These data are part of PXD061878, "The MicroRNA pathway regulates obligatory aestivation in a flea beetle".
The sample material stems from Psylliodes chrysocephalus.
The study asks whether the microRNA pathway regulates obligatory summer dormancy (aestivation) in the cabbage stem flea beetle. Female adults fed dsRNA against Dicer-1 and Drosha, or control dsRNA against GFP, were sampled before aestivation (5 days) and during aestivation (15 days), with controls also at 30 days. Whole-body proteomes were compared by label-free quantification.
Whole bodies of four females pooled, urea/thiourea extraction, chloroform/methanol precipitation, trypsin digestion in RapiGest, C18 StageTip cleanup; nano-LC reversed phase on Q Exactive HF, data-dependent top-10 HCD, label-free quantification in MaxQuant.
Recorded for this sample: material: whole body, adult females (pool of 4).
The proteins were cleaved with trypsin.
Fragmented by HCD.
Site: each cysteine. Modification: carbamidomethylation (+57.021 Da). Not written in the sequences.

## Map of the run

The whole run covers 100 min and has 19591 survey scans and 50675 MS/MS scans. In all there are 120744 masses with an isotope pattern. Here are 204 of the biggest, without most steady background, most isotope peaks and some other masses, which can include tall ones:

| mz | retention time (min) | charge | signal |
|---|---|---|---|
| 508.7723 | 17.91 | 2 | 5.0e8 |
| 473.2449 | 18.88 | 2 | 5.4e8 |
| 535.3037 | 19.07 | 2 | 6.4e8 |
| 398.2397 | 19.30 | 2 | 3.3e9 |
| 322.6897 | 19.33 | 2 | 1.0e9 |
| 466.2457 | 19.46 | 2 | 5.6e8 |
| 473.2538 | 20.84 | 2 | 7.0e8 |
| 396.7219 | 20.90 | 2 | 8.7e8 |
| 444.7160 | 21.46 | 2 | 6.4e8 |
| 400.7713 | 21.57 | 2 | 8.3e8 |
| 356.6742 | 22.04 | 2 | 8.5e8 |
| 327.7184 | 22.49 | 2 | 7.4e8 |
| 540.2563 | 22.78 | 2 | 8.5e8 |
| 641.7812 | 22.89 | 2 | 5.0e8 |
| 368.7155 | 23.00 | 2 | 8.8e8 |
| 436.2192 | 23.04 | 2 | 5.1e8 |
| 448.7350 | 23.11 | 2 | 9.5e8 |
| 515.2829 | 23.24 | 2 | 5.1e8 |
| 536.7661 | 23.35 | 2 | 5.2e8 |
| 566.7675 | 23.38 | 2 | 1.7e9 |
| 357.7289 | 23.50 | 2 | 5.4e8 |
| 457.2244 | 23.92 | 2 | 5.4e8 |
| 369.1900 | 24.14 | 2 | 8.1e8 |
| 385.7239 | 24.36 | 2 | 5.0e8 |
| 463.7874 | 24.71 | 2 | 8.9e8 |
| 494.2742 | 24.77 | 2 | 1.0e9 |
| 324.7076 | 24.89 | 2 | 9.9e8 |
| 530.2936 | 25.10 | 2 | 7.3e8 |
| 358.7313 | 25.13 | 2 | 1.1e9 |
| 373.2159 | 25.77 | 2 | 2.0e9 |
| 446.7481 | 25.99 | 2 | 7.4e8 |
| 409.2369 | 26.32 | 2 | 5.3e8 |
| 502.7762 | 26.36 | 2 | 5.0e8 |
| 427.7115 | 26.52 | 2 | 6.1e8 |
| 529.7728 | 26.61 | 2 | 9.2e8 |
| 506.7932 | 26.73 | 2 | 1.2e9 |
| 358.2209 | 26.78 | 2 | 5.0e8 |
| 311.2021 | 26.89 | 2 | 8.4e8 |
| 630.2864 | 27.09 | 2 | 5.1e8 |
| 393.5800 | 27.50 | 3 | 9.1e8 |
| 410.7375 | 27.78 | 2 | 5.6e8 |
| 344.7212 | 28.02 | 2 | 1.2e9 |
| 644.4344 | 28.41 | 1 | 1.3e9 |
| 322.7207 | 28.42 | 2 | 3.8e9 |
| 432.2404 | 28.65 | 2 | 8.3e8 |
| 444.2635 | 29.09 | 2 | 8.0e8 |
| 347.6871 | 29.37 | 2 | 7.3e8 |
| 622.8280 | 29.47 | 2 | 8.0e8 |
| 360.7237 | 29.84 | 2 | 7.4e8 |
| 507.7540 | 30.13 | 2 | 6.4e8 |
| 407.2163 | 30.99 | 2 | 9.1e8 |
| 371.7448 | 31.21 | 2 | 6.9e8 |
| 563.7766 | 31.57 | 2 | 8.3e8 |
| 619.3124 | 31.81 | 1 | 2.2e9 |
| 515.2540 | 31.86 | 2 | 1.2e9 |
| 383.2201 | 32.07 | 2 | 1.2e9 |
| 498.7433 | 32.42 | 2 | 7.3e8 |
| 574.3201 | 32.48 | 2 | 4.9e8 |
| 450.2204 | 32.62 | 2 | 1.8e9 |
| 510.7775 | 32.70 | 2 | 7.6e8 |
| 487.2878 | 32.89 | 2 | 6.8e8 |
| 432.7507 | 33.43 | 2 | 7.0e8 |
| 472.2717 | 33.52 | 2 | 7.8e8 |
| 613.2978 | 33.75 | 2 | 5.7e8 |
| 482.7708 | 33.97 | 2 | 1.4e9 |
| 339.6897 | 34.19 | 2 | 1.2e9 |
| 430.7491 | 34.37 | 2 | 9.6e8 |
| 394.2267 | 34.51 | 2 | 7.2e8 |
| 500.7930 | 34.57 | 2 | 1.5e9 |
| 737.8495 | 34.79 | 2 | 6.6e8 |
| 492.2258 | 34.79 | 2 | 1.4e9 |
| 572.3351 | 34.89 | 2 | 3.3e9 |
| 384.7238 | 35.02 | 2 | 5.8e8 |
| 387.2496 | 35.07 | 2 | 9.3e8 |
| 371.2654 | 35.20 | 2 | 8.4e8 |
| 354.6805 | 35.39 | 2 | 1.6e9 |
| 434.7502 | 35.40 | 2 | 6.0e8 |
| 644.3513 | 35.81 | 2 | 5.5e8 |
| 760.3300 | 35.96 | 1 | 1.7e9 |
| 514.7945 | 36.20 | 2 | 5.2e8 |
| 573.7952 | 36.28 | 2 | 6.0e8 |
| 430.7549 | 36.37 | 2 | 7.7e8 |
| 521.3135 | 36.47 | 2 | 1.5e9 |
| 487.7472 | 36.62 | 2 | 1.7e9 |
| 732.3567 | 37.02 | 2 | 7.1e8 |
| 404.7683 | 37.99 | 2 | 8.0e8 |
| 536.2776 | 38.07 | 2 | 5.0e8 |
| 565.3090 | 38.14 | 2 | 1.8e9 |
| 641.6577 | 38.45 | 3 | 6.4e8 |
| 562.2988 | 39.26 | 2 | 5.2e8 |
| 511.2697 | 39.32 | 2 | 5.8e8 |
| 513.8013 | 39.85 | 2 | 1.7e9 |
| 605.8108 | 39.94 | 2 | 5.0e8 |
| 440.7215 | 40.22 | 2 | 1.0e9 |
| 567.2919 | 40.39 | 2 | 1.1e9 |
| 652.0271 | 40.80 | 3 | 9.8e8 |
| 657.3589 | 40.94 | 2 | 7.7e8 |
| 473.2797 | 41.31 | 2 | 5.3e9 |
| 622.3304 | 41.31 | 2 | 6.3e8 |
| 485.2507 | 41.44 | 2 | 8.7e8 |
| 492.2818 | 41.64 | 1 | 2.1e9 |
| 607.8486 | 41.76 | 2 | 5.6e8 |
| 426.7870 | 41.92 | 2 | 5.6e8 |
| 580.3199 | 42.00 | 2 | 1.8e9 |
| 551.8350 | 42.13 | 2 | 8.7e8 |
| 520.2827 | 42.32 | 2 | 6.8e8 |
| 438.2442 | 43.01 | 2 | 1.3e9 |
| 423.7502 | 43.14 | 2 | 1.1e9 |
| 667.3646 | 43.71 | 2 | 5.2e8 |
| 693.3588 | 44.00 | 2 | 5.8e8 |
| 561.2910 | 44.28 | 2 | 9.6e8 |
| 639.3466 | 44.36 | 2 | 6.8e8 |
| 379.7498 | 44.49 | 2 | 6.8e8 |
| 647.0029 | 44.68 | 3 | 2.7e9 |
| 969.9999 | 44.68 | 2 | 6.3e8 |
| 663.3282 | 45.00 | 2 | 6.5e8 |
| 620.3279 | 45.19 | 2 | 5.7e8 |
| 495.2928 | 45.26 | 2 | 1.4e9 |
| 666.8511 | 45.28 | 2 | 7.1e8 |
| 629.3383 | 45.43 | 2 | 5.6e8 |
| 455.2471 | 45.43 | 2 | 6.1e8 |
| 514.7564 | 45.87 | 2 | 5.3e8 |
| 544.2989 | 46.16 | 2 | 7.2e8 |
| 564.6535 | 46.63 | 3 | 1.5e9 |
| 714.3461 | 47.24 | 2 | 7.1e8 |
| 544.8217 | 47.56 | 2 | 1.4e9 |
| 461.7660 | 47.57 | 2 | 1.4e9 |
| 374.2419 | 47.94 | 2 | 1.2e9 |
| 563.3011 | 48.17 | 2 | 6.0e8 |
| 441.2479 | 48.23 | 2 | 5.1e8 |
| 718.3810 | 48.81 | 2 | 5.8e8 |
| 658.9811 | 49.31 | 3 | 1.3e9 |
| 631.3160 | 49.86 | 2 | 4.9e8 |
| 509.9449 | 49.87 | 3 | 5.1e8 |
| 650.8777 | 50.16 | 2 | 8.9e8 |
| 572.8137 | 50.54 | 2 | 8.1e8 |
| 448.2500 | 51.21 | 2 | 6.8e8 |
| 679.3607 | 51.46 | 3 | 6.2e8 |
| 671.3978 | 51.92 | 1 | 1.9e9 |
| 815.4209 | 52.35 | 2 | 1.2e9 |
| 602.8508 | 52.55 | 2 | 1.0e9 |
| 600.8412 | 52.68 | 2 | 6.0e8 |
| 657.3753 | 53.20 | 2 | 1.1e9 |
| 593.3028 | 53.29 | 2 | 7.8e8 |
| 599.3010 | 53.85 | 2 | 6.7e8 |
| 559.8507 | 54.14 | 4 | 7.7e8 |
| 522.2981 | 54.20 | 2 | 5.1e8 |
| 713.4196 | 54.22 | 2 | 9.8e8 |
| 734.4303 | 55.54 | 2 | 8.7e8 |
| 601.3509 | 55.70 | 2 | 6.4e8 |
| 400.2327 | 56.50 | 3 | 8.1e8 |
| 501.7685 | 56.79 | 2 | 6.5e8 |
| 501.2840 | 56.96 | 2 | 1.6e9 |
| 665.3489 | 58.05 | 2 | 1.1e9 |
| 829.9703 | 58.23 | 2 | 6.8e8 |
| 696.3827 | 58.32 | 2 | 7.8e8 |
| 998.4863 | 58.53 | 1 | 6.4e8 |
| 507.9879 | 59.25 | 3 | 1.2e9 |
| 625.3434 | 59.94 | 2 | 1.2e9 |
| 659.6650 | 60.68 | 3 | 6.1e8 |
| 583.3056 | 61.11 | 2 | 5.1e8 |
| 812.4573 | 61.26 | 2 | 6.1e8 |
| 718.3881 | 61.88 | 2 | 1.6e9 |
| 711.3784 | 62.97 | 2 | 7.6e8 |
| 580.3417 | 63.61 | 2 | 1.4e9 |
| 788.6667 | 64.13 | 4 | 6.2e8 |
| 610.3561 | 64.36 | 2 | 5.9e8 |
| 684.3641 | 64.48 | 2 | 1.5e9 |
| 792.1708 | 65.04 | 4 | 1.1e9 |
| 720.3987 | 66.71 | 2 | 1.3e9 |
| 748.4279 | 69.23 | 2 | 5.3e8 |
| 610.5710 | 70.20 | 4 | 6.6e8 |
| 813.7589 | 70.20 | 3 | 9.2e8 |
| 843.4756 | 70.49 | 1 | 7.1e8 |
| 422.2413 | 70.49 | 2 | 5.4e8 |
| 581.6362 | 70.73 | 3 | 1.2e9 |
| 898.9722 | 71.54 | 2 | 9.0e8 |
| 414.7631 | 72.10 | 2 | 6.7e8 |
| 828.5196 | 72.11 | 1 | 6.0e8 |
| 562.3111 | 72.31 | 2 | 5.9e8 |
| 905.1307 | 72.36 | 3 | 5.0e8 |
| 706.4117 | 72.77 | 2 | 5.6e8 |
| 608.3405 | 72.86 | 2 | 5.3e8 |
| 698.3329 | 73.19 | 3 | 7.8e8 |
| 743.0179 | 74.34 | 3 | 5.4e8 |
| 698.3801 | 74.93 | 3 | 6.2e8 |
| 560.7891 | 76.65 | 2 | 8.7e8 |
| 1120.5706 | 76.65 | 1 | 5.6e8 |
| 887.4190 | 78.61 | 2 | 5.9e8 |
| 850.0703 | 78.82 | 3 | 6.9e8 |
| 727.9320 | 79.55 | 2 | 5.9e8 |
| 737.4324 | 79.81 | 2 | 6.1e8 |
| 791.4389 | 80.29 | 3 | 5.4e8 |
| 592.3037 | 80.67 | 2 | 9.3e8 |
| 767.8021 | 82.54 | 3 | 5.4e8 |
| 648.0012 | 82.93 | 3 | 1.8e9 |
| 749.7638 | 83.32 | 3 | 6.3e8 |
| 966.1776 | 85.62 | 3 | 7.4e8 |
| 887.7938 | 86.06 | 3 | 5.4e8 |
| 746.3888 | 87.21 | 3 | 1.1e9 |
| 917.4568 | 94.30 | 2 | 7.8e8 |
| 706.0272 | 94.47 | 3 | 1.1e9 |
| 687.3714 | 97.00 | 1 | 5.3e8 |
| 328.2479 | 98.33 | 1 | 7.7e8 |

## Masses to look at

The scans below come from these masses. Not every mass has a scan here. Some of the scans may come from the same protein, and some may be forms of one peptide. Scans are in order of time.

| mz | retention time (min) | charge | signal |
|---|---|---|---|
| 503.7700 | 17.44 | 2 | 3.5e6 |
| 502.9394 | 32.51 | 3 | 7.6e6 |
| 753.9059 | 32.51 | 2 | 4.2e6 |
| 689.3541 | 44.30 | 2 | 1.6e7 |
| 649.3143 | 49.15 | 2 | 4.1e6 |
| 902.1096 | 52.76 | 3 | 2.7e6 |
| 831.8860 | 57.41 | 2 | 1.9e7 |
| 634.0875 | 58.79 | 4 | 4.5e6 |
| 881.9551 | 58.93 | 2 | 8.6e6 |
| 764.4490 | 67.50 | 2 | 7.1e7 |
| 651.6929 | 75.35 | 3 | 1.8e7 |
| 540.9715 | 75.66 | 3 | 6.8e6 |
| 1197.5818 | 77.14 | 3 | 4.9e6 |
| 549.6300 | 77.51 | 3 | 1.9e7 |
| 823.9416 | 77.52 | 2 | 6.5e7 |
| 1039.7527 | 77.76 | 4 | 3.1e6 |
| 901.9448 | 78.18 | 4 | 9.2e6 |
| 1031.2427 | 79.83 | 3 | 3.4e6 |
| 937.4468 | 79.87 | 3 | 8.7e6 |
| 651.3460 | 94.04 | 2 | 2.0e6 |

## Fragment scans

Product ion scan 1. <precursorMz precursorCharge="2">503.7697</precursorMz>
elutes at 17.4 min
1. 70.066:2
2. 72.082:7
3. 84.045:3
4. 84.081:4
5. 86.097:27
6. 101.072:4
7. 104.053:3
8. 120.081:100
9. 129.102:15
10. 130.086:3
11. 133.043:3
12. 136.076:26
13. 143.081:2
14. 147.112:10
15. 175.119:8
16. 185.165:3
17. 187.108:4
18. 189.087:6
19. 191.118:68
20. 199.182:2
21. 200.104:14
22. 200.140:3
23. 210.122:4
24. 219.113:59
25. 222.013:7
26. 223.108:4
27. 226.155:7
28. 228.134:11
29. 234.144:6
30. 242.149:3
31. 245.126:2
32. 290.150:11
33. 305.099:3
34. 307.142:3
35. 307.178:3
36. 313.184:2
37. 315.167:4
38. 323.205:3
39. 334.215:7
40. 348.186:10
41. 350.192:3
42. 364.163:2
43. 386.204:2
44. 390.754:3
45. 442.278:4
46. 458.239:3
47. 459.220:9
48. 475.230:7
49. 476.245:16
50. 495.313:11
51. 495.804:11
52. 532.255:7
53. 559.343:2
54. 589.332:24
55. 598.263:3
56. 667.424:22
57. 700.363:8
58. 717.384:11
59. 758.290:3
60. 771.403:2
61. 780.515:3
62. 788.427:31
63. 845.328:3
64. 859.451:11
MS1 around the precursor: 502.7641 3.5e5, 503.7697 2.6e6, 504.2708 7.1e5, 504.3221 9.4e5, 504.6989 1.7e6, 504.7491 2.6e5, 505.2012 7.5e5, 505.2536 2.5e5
Proposed sequence: FAAQIQNSK (prob. 0.99)
Peak assignments: 120.081 (Imm-F); 191.118 (a2); 219.113 (b2); 788.427 (y7); 86.097 (Imm-L/I); 589.332 (y5); 476.245 (y4); 129.102 (y1-18); 200.104 (AQ internal); 290.150 (b3); 859.451 (y8); 717.384 (y6); 348.186 (y3); 147.112 (y1); 459.220 (y4-17); 700.363 (y6-17); 234.144 (y2); 101.072 (Imm-Q); 84.081 (Imm-K-17); 458.239 (y4-18); 350.192 (y6-18^2+); 84.045 (Imm-Q-17); 130.086 (y1-17); 242.149 (QI internal); 143.081 (AA internal); 771.403 (y7-17); 386.204 (y7-17^2+); 313.184 (AQI internal)

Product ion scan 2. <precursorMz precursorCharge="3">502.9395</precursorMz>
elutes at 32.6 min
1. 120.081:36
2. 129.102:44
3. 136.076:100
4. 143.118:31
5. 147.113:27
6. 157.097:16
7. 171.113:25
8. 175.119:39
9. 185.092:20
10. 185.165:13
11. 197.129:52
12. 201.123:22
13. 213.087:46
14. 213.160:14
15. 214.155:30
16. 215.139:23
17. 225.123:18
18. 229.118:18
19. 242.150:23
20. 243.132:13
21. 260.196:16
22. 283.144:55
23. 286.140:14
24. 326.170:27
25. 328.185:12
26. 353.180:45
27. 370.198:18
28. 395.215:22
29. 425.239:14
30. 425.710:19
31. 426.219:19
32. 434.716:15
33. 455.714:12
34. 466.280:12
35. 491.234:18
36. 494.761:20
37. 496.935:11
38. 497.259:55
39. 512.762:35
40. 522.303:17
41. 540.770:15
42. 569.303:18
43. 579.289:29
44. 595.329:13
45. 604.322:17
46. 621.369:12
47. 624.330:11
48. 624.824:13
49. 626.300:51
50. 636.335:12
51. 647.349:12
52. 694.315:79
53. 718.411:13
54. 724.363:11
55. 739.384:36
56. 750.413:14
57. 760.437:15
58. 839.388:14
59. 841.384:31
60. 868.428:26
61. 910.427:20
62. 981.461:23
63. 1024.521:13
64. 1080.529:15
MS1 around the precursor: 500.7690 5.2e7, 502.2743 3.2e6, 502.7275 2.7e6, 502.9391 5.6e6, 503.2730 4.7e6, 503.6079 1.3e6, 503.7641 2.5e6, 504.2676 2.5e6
Proposed sequence: QLQIGVELEANHR (prob. 0.99)
Peak assignments: 497.259 (y4); 626.300 (y5); 353.180 (b3-17); 175.119 (y1); 739.384 (y6); 512.762 (y9^2+); 214.155 (a2); 868.428 (y7); 242.150 (b2); 425.710 (y7-18^2+); 426.219 (y3); 225.123 (b2-17); 370.198 (y6^2+); 569.303 (y10^2+); 522.303 (b5-18); 434.716 (y7^2+); 750.413 (b7-18); 286.140 (GVE internal); 1024.521 (y9); 624.824 (y11-17^2+); 621.369 (b6-18); 624.330 (y11-18^2+); 496.935 (p-18^3+)

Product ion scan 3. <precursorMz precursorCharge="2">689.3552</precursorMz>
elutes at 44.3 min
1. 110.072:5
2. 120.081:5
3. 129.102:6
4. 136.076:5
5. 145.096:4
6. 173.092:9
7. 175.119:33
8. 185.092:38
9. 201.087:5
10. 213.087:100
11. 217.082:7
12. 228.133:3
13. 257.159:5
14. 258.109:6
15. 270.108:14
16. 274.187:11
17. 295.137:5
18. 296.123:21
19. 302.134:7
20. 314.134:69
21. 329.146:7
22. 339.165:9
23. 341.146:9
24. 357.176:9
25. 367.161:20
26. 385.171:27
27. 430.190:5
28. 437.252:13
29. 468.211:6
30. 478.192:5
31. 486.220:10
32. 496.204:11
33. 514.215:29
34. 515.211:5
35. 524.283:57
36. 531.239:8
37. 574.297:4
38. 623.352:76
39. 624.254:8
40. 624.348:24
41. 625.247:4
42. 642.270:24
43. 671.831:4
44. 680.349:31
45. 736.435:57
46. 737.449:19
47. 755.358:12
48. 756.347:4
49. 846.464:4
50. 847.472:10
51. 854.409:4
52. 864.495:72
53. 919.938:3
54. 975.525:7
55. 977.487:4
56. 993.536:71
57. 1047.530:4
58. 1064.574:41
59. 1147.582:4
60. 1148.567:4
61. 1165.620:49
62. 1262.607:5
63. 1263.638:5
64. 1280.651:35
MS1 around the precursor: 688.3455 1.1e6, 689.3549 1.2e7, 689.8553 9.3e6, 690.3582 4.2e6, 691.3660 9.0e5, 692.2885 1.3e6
Proposed sequence: PDTAEQIVSYVR (prob. 0.99)
Peak assignments: 213.087 (b2); 623.352 (y5); 864.495 (y7); 993.536 (y8); 314.134 (b3); 736.435 (y6); 524.283 (y4); 1165.620 (y10); 1064.574 (y9); 185.092 (a2); 1280.651 (y11); 175.119 (y1); 680.349 (p-18^2+); 514.215 (b5); 385.171 (b4); 642.270 (b6); 296.123 (b3-18); 367.161 (b4-18); 437.252 (y3); 755.358 (b7); 496.204 (b5-18); 274.187 (y2); 847.472 (y7-17); 486.220 (a5); 357.176 (a4); 173.092 (TA internal); 217.082 (DT internal); 302.134 (TAE internal); 329.146 (AEQ internal); 975.525 (y8-18); 258.109 (EQ internal); 201.087 (AE internal); 136.076 (Imm-Y); 257.159 (y2-17); 145.096 (TA-28 internal); 625.247 (b6-17)

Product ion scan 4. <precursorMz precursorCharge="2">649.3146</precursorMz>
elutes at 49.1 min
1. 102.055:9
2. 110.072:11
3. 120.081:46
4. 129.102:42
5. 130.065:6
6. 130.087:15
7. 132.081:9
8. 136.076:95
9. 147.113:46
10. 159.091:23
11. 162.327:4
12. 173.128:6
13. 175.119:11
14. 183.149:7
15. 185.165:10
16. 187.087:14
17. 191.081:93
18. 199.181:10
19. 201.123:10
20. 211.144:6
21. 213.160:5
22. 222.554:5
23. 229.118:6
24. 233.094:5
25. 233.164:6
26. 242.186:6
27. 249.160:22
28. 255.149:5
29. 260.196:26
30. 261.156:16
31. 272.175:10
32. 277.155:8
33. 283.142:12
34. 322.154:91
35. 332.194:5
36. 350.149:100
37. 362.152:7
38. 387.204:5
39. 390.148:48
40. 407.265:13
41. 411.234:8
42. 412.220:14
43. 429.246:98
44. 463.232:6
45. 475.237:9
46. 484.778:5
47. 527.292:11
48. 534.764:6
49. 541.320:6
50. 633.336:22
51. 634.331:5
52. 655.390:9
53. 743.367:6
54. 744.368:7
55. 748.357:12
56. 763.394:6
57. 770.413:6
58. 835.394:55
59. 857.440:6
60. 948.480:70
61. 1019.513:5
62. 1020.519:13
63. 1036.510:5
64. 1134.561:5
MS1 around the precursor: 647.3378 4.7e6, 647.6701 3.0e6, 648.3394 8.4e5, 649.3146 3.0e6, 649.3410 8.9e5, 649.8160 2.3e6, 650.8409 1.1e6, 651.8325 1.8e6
Proposed sequence: YWLSN[Deamidated]GFPANK (prob. 0.99)
Peak assignments: 350.149 (b2); 429.246 (y4); 136.076 (Imm-Y); 322.154 (a2); 948.480 (y9); 835.394 (y8); 120.081 (Imm-F); 147.113 (y1); 129.102 (y1-18); 159.091 (Imm-W); 633.336 (y6); 261.156 (y2); 130.087 (y1-17); 412.220 (y4-17); 283.142 (PAN internal); 748.357 (y7); 201.123 (LS internal); 411.234 (y4-18); 463.232 (b3); 173.128 (LS-28 internal); 1134.561 (y10); 387.204 (WLS internal); 332.194 (y3)

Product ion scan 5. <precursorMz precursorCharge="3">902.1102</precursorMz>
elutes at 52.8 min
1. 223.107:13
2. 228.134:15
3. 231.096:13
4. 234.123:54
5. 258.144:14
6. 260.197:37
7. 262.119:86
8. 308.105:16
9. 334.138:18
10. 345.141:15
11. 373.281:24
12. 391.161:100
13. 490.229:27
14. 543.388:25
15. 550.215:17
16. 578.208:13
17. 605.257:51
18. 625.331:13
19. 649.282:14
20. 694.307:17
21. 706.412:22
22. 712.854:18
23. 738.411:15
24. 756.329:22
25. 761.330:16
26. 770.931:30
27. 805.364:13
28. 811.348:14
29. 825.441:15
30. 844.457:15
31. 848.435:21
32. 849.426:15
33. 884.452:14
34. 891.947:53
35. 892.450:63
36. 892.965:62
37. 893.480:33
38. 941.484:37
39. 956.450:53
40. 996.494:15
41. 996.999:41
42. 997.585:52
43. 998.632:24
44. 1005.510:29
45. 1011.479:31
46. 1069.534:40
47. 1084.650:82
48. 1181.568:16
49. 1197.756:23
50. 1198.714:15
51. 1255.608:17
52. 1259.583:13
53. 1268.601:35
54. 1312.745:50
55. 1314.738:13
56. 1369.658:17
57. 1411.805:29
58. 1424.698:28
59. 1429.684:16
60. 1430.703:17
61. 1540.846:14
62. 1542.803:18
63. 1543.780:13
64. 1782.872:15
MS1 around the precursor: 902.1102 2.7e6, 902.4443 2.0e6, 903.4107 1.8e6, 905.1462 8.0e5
Proposed sequence: YSTENVQVSGTLGVSGIHLCYYQK as its M+1 isotope (prob. 0.90)
Peak assignments: 892.450 (y16^2+ iso1); 891.947 (y16^2+); 996.999 (y18-17^2+); 941.484 (y17^2+); 1268.601 (y10); 1011.479 (y7); 1005.510 (y18^2+); 1424.698 (y12); 848.435 (y15^2+); 334.138 (b3-18); 712.854 (y12^2+); 694.307 (b6); 1181.568 (y9); 761.330 (y5); 1782.872 (y16); 996.494 (y18-18^2+); 345.141 (TEN internal); 258.144 (y2-17); 578.208 (b5-17); 223.107 (a2)

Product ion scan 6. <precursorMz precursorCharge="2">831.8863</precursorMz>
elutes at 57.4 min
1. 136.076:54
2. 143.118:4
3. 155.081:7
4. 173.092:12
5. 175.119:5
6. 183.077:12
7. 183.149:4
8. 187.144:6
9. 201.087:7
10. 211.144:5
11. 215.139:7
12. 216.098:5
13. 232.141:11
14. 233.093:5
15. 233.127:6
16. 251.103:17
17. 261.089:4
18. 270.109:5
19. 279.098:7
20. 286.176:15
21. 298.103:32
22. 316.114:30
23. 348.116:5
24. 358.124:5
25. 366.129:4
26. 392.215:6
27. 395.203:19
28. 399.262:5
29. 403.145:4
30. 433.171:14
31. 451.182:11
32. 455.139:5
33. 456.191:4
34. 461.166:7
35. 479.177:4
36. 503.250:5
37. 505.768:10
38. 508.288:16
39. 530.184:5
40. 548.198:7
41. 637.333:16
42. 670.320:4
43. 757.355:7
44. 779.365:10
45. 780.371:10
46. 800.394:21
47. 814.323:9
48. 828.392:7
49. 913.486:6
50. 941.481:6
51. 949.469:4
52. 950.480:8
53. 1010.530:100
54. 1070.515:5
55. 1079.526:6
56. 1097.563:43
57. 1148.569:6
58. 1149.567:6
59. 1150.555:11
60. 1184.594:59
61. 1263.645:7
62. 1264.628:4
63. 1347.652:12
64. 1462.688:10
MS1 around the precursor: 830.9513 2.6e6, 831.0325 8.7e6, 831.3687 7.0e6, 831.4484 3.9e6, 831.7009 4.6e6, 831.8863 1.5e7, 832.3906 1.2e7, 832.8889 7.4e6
Proposed sequence: EADYSSPLYEIYGR (prob. 0.99)
Peak assignments: 1010.530 (y8); 1184.594 (y10); 136.076 (Imm-Y); 1097.563 (y9); 298.103 (b3-18); 316.114 (b3); 800.394 (y6); 395.203 (y3); 251.103 (YS internal); 637.333 (y5); 508.288 (y4); 183.077 (b2-18); 1347.652 (y11); 173.092 (a2); 451.182 (a4); 232.141 (y2); 1462.688 (y12); 505.768 (y8^2+); 461.166 (b4-18); 548.198 (b5-18); 279.098 (DY internal); 201.087 (b2); 913.486 (y7); 233.093 (YS-18 internal); 503.250 (PLYE internal); 175.119 (y1); 211.144 (PL internal); 479.177 (b4); 366.129 (DYS internal); 183.149 (PL-28 internal)
Apparently also in the isolation window: VMHEMGEPYSQMELASFMSASK, charge 3, m/z 830.70; its peaks: 392.215 (y4); 670.320 (y6); 757.355 (y7); 814.323 (b7); 828.392 (y8); 941.481 (y9); 1070.515 (y10)

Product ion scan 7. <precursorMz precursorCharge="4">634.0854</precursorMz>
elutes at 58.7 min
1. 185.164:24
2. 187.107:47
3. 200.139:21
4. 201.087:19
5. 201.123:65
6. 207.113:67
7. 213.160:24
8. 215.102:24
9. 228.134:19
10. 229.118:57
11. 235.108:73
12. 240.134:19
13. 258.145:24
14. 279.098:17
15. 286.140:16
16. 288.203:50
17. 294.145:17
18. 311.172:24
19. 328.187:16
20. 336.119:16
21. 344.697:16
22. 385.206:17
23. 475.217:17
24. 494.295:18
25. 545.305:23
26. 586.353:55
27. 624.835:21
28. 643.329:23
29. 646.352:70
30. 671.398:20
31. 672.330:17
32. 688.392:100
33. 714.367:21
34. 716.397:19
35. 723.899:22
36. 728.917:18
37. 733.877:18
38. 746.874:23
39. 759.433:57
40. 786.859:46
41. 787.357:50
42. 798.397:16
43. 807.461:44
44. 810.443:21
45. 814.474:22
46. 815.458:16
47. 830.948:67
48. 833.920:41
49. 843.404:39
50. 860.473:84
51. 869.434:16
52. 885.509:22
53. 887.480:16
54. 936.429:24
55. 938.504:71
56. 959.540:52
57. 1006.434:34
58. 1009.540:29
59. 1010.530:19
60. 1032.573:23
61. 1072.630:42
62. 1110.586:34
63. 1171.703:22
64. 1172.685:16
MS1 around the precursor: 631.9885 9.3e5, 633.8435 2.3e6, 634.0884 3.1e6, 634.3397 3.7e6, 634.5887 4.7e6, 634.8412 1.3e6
Proposed sequence: VEVSIDAAEYDGIVLVTAPGHHLK (prob. 0.99)
Peak assignments: 688.392 (y6); 860.473 (y8); 201.123 (a2); 229.118 (b2); 759.433 (y7); 586.353 (y11^2+); 959.540 (y9); 1072.630 (y10); 643.329 (b6); 1171.703 (y11); 714.367 (b7); 810.443 (y15^2+); 671.398 (y13^2+); 728.917 (y14^2+); 385.206 (DGIV internal); 286.140 (DGI internal); 336.119 (YDG internal); 328.187 (b3); 344.697 (y6^2+)

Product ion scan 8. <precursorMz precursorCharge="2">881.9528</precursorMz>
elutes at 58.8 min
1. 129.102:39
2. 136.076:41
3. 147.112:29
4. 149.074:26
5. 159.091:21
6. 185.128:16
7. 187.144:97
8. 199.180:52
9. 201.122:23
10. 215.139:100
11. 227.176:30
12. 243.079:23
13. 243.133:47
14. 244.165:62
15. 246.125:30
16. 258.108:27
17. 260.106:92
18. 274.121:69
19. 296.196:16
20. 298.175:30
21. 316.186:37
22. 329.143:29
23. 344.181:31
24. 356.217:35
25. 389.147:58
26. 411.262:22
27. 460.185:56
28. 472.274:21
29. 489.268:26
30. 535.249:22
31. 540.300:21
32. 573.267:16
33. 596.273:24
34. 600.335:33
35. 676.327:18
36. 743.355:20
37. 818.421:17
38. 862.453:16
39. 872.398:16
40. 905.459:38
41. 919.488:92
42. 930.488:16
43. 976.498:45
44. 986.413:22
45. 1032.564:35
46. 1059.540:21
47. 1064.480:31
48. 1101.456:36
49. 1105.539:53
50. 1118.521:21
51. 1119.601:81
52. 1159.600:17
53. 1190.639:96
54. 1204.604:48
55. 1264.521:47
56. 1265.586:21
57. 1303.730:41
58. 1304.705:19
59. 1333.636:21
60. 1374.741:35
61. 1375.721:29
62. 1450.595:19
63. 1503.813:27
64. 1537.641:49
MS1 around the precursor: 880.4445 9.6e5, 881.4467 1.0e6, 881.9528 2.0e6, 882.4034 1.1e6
Proposed sequence: MQEALASIGYQVDLPK (prob. 0.99)
Peak assignments: 1190.639 (y11); 260.106 (b2); 919.488 (y8); 1119.601 (y10); 244.165 (y2); 389.147 (b3); 460.185 (b4); 1303.730 (y12); 136.076 (Imm-Y); 129.102 (y1-18); 1374.741 (y13); 1032.564 (y9); 329.143 (QEA internal); 147.112 (y1); 1503.813 (y14); 243.079 (b2-17); 472.274 (y4); 862.453 (y7); 573.267 (b5)
Apparently also in the isolation window: LISWYDNEFGYSNR, charge 2, m/z 882.40; its peaks: 227.176 (b2); 596.273 (y5); 1101.456 (y9); 1264.521 (y10); 1450.595 (y11)

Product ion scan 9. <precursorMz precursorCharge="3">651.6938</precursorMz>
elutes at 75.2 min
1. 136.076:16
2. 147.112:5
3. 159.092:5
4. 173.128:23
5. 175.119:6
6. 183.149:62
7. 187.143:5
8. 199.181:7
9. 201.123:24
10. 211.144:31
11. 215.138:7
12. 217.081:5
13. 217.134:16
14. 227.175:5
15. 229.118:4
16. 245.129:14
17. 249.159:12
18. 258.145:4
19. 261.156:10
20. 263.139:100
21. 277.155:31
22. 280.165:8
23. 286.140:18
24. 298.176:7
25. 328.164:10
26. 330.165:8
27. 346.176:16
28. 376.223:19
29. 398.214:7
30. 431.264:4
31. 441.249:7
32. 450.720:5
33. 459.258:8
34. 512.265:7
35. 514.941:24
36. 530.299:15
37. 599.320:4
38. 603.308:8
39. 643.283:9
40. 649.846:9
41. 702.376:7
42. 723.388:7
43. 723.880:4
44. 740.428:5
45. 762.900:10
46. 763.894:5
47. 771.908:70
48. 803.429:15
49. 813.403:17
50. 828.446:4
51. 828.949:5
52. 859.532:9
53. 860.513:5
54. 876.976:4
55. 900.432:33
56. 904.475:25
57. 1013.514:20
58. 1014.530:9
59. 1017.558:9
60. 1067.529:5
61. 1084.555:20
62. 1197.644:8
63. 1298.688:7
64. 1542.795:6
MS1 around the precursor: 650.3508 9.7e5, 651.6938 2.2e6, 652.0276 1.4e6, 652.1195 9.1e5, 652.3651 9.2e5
Proposed sequence: LSPLPFTLALSGLMNHNK (prob. 0.99)
Peak assignments: 771.908 (y14^2+); 900.432 (y8); 201.123 (b2); 173.128 (a2); 1084.555 (y10); 1013.514 (y9); 813.403 (y7); 346.176 (PFT internal); 530.299 (PFTLA internal); 328.164 (PFT-18 internal); 762.900 (y14-18^2+); 261.156 (y2); 649.846 (y12^2+); 1197.644 (y11); 459.258 (LPFT internal); 280.165 (b3-18); 1298.688 (y12); 398.214 (y3); 298.176 (b3); 723.388 (y13^2+); 1542.795 (y14); 828.949 (y15^2+ iso1); 450.720 (y8^2+); 147.112 (y1); 1067.529 (y10-17); 599.320 (y11^2+); 876.976 (y16^2+); 258.145 (LSG internal); 828.446 (y15^2+)

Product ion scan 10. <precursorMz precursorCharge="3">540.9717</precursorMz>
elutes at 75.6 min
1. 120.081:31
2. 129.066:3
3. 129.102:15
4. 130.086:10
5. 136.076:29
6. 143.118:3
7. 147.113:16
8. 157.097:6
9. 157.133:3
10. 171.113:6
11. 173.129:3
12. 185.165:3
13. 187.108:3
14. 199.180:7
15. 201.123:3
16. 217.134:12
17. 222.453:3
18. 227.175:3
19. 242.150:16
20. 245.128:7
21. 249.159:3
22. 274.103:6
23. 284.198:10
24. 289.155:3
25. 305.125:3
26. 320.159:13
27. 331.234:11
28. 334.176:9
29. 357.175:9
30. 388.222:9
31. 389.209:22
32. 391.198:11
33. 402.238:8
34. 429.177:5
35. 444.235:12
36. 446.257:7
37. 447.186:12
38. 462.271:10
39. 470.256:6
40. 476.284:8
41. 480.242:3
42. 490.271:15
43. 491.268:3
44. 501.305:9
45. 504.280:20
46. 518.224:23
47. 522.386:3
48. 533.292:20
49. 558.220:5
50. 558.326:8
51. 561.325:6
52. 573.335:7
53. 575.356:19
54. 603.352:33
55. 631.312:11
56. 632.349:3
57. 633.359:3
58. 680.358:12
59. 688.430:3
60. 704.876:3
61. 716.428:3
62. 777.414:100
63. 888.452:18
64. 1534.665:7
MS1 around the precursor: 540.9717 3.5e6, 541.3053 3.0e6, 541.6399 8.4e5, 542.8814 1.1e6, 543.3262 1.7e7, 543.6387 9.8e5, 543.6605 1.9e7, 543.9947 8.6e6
Proposed sequence: VGYLGLIQPFSDAIK (prob. 0.99)
Peak assignments: 777.414 (y7); 603.352 (b6); 120.081 (Imm-F); 136.076 (Imm-Y); 518.224 (PFSDA internal); 389.209 (y7^2+); 533.292 (y5); 575.356 (a6); 888.452 (y8-17); 242.150 (IQ internal); 147.113 (y1); 129.102 (a2); 490.271 (b5); 320.159 (b3); 447.186 (PFSD internal); 444.235 (y8-18^2+); 680.358 (y6); 217.134 (PF-28 internal); 331.234 (y3); 391.198 (GYLG internal); 631.312 (PFSDAI internal); 462.271 (a5); 284.198 (LGL internal); 130.086 (y1-17); 334.176 (GYL internal); 199.180 (LI-28 internal); 245.128 (PF internal); 446.257 (y4); 274.103 (SDA internal); 157.097 (b2); 171.113 (LG internal); 227.175 (LI internal); 143.118 (LG-28 internal); 716.428 (b7)

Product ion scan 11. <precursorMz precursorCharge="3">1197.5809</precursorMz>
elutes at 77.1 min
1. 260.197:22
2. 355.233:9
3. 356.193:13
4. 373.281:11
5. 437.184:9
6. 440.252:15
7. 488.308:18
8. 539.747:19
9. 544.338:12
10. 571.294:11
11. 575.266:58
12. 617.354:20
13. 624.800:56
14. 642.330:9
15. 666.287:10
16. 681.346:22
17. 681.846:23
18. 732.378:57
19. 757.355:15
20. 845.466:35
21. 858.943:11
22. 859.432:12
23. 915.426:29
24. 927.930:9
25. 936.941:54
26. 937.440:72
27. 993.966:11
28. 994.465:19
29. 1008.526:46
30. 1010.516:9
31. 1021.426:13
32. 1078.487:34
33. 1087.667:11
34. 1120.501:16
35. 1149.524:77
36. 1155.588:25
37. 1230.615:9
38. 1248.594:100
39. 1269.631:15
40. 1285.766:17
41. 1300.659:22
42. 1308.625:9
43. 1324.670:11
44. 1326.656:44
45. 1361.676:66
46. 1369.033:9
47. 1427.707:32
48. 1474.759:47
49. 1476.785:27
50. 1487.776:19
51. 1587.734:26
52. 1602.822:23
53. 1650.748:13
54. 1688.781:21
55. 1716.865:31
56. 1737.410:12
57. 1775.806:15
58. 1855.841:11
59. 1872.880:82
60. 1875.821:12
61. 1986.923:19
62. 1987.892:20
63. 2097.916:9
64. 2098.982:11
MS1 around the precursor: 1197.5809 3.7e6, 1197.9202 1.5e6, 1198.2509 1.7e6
Proposed sequence: not identified

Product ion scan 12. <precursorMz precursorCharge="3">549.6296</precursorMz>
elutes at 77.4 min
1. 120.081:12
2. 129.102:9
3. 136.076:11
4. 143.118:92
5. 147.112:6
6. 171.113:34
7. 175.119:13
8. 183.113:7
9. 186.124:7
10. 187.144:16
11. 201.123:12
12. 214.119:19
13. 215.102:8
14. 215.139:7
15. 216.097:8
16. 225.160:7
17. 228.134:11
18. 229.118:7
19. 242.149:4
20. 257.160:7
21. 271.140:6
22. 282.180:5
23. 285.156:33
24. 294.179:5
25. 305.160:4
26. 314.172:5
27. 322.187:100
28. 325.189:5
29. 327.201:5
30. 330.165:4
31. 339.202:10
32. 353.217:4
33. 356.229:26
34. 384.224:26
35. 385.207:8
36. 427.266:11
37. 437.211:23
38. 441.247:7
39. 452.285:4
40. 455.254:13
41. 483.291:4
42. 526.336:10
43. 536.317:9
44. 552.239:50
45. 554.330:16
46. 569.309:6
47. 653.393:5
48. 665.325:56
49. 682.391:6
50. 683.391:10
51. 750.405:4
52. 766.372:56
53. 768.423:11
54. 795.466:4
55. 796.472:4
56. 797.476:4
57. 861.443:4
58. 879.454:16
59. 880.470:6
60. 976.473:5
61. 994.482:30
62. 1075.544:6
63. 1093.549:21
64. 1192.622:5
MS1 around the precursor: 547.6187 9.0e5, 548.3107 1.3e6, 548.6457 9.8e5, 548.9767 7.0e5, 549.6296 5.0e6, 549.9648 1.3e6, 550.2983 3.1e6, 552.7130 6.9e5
Proposed sequence: GLGGVAVVDLTLDDFR (prob. 0.99)
Peak assignments: 322.187 (y2); 143.118 (a2); 665.325 (y5); 766.372 (y6); 552.239 (y4); 171.113 (b2); 285.156 (b4); 994.482 (y8); 356.229 (a5); 384.224 (b5); 437.211 (y3); 1093.549 (y9); 214.119 (GGV internal); 879.454 (y7); 187.144 (LT-28 internal); 554.330 (b7); 175.119 (y1); 120.081 (Imm-F); 201.123 (DL-28 internal); 228.134 (b3); 768.423 (b9); 526.336 (a7); 536.317 (b7-18); 385.207 (AVVD internal); 215.102 (VD internal); 229.118 (DL internal); 257.160 (a4); 215.139 (LT internal); 1075.544 (y9-18); 327.201 (LGGV internal); 976.473 (y8-18); 653.393 (b8); 1192.622 (y10); 314.172 (VVD internal); 861.443 (y7-18); 305.160 (y2-17); 750.405 (b9-18); 330.165 (DLT internal)

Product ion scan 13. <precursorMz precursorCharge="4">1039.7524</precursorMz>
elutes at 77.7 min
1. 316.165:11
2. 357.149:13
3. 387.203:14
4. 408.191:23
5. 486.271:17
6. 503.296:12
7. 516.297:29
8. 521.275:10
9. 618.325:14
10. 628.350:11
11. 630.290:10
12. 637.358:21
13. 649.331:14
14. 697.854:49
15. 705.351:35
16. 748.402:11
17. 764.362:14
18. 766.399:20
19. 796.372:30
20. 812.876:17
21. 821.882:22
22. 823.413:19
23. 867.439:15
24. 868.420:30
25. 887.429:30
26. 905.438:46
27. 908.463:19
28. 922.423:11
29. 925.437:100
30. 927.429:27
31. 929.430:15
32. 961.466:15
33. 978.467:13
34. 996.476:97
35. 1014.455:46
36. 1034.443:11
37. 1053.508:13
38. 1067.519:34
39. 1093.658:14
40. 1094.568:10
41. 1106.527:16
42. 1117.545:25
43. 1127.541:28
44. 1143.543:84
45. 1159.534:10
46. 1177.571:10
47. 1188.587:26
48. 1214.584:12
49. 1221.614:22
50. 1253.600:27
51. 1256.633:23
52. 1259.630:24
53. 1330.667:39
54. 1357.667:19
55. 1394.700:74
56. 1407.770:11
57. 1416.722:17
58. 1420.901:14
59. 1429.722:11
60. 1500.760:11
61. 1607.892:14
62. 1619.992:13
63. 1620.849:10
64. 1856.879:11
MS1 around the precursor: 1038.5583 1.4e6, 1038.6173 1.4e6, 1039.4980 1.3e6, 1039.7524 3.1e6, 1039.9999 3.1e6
Proposed sequence: MTSASGITGVPPLTIDEGPGEAGTYTQEPGLLSYNEICTK as its M+1 isotope (prob. 0.90)
Peak assignments: 1394.700 (y12); 697.854 (y12^2+); 1014.455 (y8); 905.438 (b10); 868.420 (y15-17^2+); 887.429 (b10-18); 1127.541 (y9); 927.429 (y7); 408.191 (y3); 637.358 (PPLTID internal); 764.362 (y6); 649.331 (y11^2+); 1214.584 (y22^2+); 521.275 (y4); 630.290 (b7-18)

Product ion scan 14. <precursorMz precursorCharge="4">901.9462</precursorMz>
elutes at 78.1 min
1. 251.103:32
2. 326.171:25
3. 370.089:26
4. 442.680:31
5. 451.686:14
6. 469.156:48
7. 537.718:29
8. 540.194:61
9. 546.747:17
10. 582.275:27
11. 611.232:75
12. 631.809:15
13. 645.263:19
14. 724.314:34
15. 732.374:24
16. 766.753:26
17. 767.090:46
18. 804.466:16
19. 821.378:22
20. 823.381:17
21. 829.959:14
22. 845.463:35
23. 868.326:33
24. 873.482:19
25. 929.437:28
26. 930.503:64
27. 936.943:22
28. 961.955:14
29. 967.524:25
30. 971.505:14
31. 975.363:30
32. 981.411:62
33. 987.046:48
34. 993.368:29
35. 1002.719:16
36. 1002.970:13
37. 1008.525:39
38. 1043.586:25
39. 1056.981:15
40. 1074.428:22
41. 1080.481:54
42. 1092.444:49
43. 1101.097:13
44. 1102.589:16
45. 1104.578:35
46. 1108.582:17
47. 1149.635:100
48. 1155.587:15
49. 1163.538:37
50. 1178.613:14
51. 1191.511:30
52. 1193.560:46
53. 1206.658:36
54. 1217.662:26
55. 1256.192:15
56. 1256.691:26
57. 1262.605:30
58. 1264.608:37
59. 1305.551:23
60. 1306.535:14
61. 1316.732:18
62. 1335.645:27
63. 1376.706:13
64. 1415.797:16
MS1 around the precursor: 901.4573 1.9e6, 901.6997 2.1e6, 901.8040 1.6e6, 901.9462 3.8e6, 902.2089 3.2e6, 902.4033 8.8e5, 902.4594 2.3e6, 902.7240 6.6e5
Proposed sequence: GHDYTASCTVVNPDIINSSGVVVLHYLQSVTTR as its M+2 isotope (prob. 0.55) / GHDYTASCTVVN[Deamidated]PDIINSSGVVVLHYLQSVTTR as its M+1 isotope (prob. 0.35)
Either deamidation, or the instrument picked a heavier isotope.
Peak assignments (top candidate): 1149.635 (y21^2+); 930.503 (y17^2+); 1092.444 (b10); 987.046 (y18^2+); 1193.560 (b23^2+); 767.090 (y21^3+ iso1); 1206.658 (y22^2+); 1104.578 (y9); 975.363 (b9-18); 1191.511 (b11); 993.368 (b9); 537.718 (b10-18^2+); 929.437 (b17^2+); 766.753 (y21^3+); 1217.662 (y10); 1256.691 (y23^2+ iso1); 1043.586 (y19^2+); 326.171 (PDI internal); 967.524 (y8); 1305.551 (b12); 1074.428 (b10-18); 645.263 (b6); 873.482 (y16^2+); 1316.732 (y11); 1415.797 (y12); 804.466 (y7); 1256.192 (y23^2+); 829.959 (y15^2+); 1101.097 (y20^2+)

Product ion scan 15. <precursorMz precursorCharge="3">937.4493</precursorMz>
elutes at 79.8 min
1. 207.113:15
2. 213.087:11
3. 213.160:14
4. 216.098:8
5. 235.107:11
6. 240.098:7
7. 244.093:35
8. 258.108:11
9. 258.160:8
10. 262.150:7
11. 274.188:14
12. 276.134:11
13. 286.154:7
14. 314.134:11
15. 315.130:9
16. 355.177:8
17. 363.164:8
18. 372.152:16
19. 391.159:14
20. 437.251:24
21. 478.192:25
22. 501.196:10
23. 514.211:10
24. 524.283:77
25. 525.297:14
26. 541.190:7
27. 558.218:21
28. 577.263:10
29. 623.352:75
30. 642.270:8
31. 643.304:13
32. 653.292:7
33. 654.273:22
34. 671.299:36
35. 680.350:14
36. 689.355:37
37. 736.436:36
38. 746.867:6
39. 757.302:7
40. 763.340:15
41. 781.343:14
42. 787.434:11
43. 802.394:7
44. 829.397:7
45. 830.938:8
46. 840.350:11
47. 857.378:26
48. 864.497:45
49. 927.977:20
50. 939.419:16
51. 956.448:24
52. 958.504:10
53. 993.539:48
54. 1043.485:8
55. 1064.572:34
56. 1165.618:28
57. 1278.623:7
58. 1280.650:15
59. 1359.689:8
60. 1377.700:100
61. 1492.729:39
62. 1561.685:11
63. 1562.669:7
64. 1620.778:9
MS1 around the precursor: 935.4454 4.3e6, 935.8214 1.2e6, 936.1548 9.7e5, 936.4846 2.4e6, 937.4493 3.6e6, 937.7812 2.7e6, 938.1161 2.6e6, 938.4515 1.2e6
Proposed sequence: no peptide assigned

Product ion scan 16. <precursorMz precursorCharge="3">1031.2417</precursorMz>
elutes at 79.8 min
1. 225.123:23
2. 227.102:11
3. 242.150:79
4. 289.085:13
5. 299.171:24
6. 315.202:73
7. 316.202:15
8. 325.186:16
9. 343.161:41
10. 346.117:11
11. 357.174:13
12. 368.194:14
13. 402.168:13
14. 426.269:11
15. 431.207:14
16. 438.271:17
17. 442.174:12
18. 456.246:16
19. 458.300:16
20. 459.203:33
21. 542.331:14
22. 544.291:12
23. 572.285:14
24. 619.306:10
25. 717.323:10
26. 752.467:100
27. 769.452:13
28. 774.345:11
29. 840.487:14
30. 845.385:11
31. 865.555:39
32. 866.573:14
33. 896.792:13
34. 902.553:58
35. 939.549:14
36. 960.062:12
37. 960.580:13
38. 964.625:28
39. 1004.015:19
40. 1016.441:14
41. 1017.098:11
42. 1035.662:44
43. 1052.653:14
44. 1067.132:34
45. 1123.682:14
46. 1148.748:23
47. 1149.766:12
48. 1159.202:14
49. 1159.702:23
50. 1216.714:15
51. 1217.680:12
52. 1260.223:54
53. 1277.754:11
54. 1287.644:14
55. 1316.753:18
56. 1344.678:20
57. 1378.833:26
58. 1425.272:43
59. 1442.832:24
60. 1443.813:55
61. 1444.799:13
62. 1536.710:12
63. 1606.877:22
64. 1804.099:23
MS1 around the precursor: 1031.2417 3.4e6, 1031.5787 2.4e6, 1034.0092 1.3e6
Proposed sequence: LQGCISDALTLDPSLKTEIAVLPINLPAK as its M+1 isotope (prob. 0.99)
Peak assignments: 752.467 (y7); 242.150 (b2); 315.202 (y3); 902.553 (y17^2+); 1260.223 (y24^2+); 1035.662 (y10); 1425.272 (y27^2+); 865.555 (y8); 1067.132 (y20^2+); 459.203 (b4); 964.625 (y9); 1378.833 (y13); 299.171 (b3); 1804.099 (y17); 1148.748 (y11); 225.123 (b2-17); 1159.702 (y22^2+ iso1); 1316.753 (y25^2+); 438.271 (LPIN internal); 325.186 (PIN internal); 1216.714 (y23^2+); 1159.202 (y22^2+); 431.207 (a4); 1287.644 (b12); 572.285 (b5); 1123.682 (y21^2+); 542.331 (y5); 960.062 (y18^2+); 442.174 (b4-17); 544.291 (a5); 346.117 (QGC internal); 845.385 (b8); 426.269 (PSLK internal); 774.345 (b7)

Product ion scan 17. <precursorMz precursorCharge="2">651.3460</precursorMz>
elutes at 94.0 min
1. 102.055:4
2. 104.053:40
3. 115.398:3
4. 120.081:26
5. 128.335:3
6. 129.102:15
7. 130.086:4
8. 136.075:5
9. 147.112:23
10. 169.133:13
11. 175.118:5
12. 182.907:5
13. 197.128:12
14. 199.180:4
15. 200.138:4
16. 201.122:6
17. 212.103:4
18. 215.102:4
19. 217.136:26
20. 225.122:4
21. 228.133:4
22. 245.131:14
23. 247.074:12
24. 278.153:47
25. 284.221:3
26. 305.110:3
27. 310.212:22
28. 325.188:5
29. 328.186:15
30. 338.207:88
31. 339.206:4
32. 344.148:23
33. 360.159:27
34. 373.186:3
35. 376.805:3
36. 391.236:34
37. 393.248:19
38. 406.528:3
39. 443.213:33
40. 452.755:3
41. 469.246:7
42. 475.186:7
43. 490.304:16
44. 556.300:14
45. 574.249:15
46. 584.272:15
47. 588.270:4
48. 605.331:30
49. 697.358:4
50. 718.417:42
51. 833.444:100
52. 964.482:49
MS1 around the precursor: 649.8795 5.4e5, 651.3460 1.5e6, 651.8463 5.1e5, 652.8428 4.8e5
Proposed sequence: [Gln->pyro-Glu]-QLLMDLDVIMK (prob. 0.99)
Peak assignments: 833.444 (y7); 338.207 (b3); 964.482 (y8); 278.153 (y2); 718.417 (y6); 104.053 (Imm-M); 391.236 (y3); 443.213 (DLDV internal); 605.331 (y5); 360.159 (LMD internal); 217.136 (LM-28 internal); 147.112 (y1); 310.212 (a3); 490.304 (y4); 584.272 (b5); 328.186 (LDV internal); 129.102 (y1-18); 245.131 (LM internal); 247.074 (MD internal); 197.128 (a2); 469.246 (b4); 475.186 (MDLD internal); 130.086 (y1-17); 225.122 (b2); 215.102 (DV internal); 697.358 (b6)

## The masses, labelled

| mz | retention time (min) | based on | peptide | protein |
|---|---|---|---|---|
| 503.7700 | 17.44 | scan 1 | FAAQIQNSK | Uncharacterized protein (A0A9P0CTA2) |
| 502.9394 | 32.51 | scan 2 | QLQIGVELEANHR | Uncharacterized protein (A0A9P0CTA2) |
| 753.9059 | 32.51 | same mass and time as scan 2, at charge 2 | QLQIGVELEANHR | Uncharacterized protein (A0A9P0CTA2) |
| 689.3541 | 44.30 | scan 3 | PDTAEQIVSYVR | GH18 domain-containing protein (A0A9P0D5I4) |
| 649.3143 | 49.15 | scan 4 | YWLSN[Deamidated]GFPANK | GH18 domain-containing protein (A0A9P0D5I4) |
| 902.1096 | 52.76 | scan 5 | YSTENVQVSGTLGVSGIHLCYYQK as its M+1 isotope | Uncharacterized protein (A0A9P0CTA2) |
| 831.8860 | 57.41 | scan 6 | EADYSSPLYEIYGR | GH18 domain-containing protein (A0A9P0D5I4) |
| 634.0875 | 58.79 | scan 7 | VEVSIDAAEYDGIVLVTAPGHHLK | Cytosol aminopeptidase domain-containing protein (A0A9P0D4G5) |
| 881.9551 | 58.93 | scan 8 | MQEALASIGYQVDLPK | Uncharacterized protein (A0A9P0CTA2) |
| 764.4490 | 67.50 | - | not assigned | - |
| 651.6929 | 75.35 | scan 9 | LSPLPFTLALSGLMNHNK | Uncharacterized protein (A0A9P0CTA2) |
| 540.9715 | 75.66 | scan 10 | VGYLGLIQPFSDAIK | nad1 |
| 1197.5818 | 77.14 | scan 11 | not assigned | - |
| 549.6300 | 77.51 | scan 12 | GLGGVAVVDLTLDDFR | GH18 domain-containing protein (A0A9P0D5I4) |
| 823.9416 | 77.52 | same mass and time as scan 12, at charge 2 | GLGGVAVVDLTLDDFR | GH18 domain-containing protein (A0A9P0D5I4) |
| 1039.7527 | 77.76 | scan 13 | MTSASGITGVPPLTIDEGPGEAGTYTQEPGLLSYNEICTK as its M+1 isotope | GH18 domain-containing protein (A0A9P0D5I4) |
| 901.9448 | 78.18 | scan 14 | GHDYTASCTVVNPDIINSSGVVVLHYLQSVTTR as its M+2 isotope (uncertain) | Uncharacterized protein (A0A9P0CTA2) |
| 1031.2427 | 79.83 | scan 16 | LQGCISDALTLDPSLKTEIAVLPINLPAK as its M+1 isotope | Cytosol aminopeptidase domain-containing protein (A0A9P0D4G5) |
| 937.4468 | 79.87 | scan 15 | not assigned | - |
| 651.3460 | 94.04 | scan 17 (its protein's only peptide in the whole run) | [Gln->pyro-Glu]-QLLMDLDVIMK | mitogen-activated protein kinase kinase (A0A9P0CZN9) (rests on one peptide) |

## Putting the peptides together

- Scans 1, 2, 5, 8, 9 and 14: 6 peptides of Uncharacterized protein (PSYICH_LOCUS6138, A0A9P0CTA2). These scans cover residues 130-138, 150-182, 211-234, 238-266 and 289-306 of its 318 residues.
- Scans 3, 4, 6, 12 and 13: 5 peptides of GH18 domain-containing protein (PSYICH_LOCUS14918, A0A9P0D5I4). These scans cover residues 286-299, 311-321, 335-374, 436-447 and 450-465 of its 484 residues.
- Scans 7 and 16: 2 peptides of Cytosol aminopeptidase domain-containing protein (PSYICH_LOCUS10985, A0A9P0D4G5). These scans cover residues 83-106 and 110-138 of its 583 residues.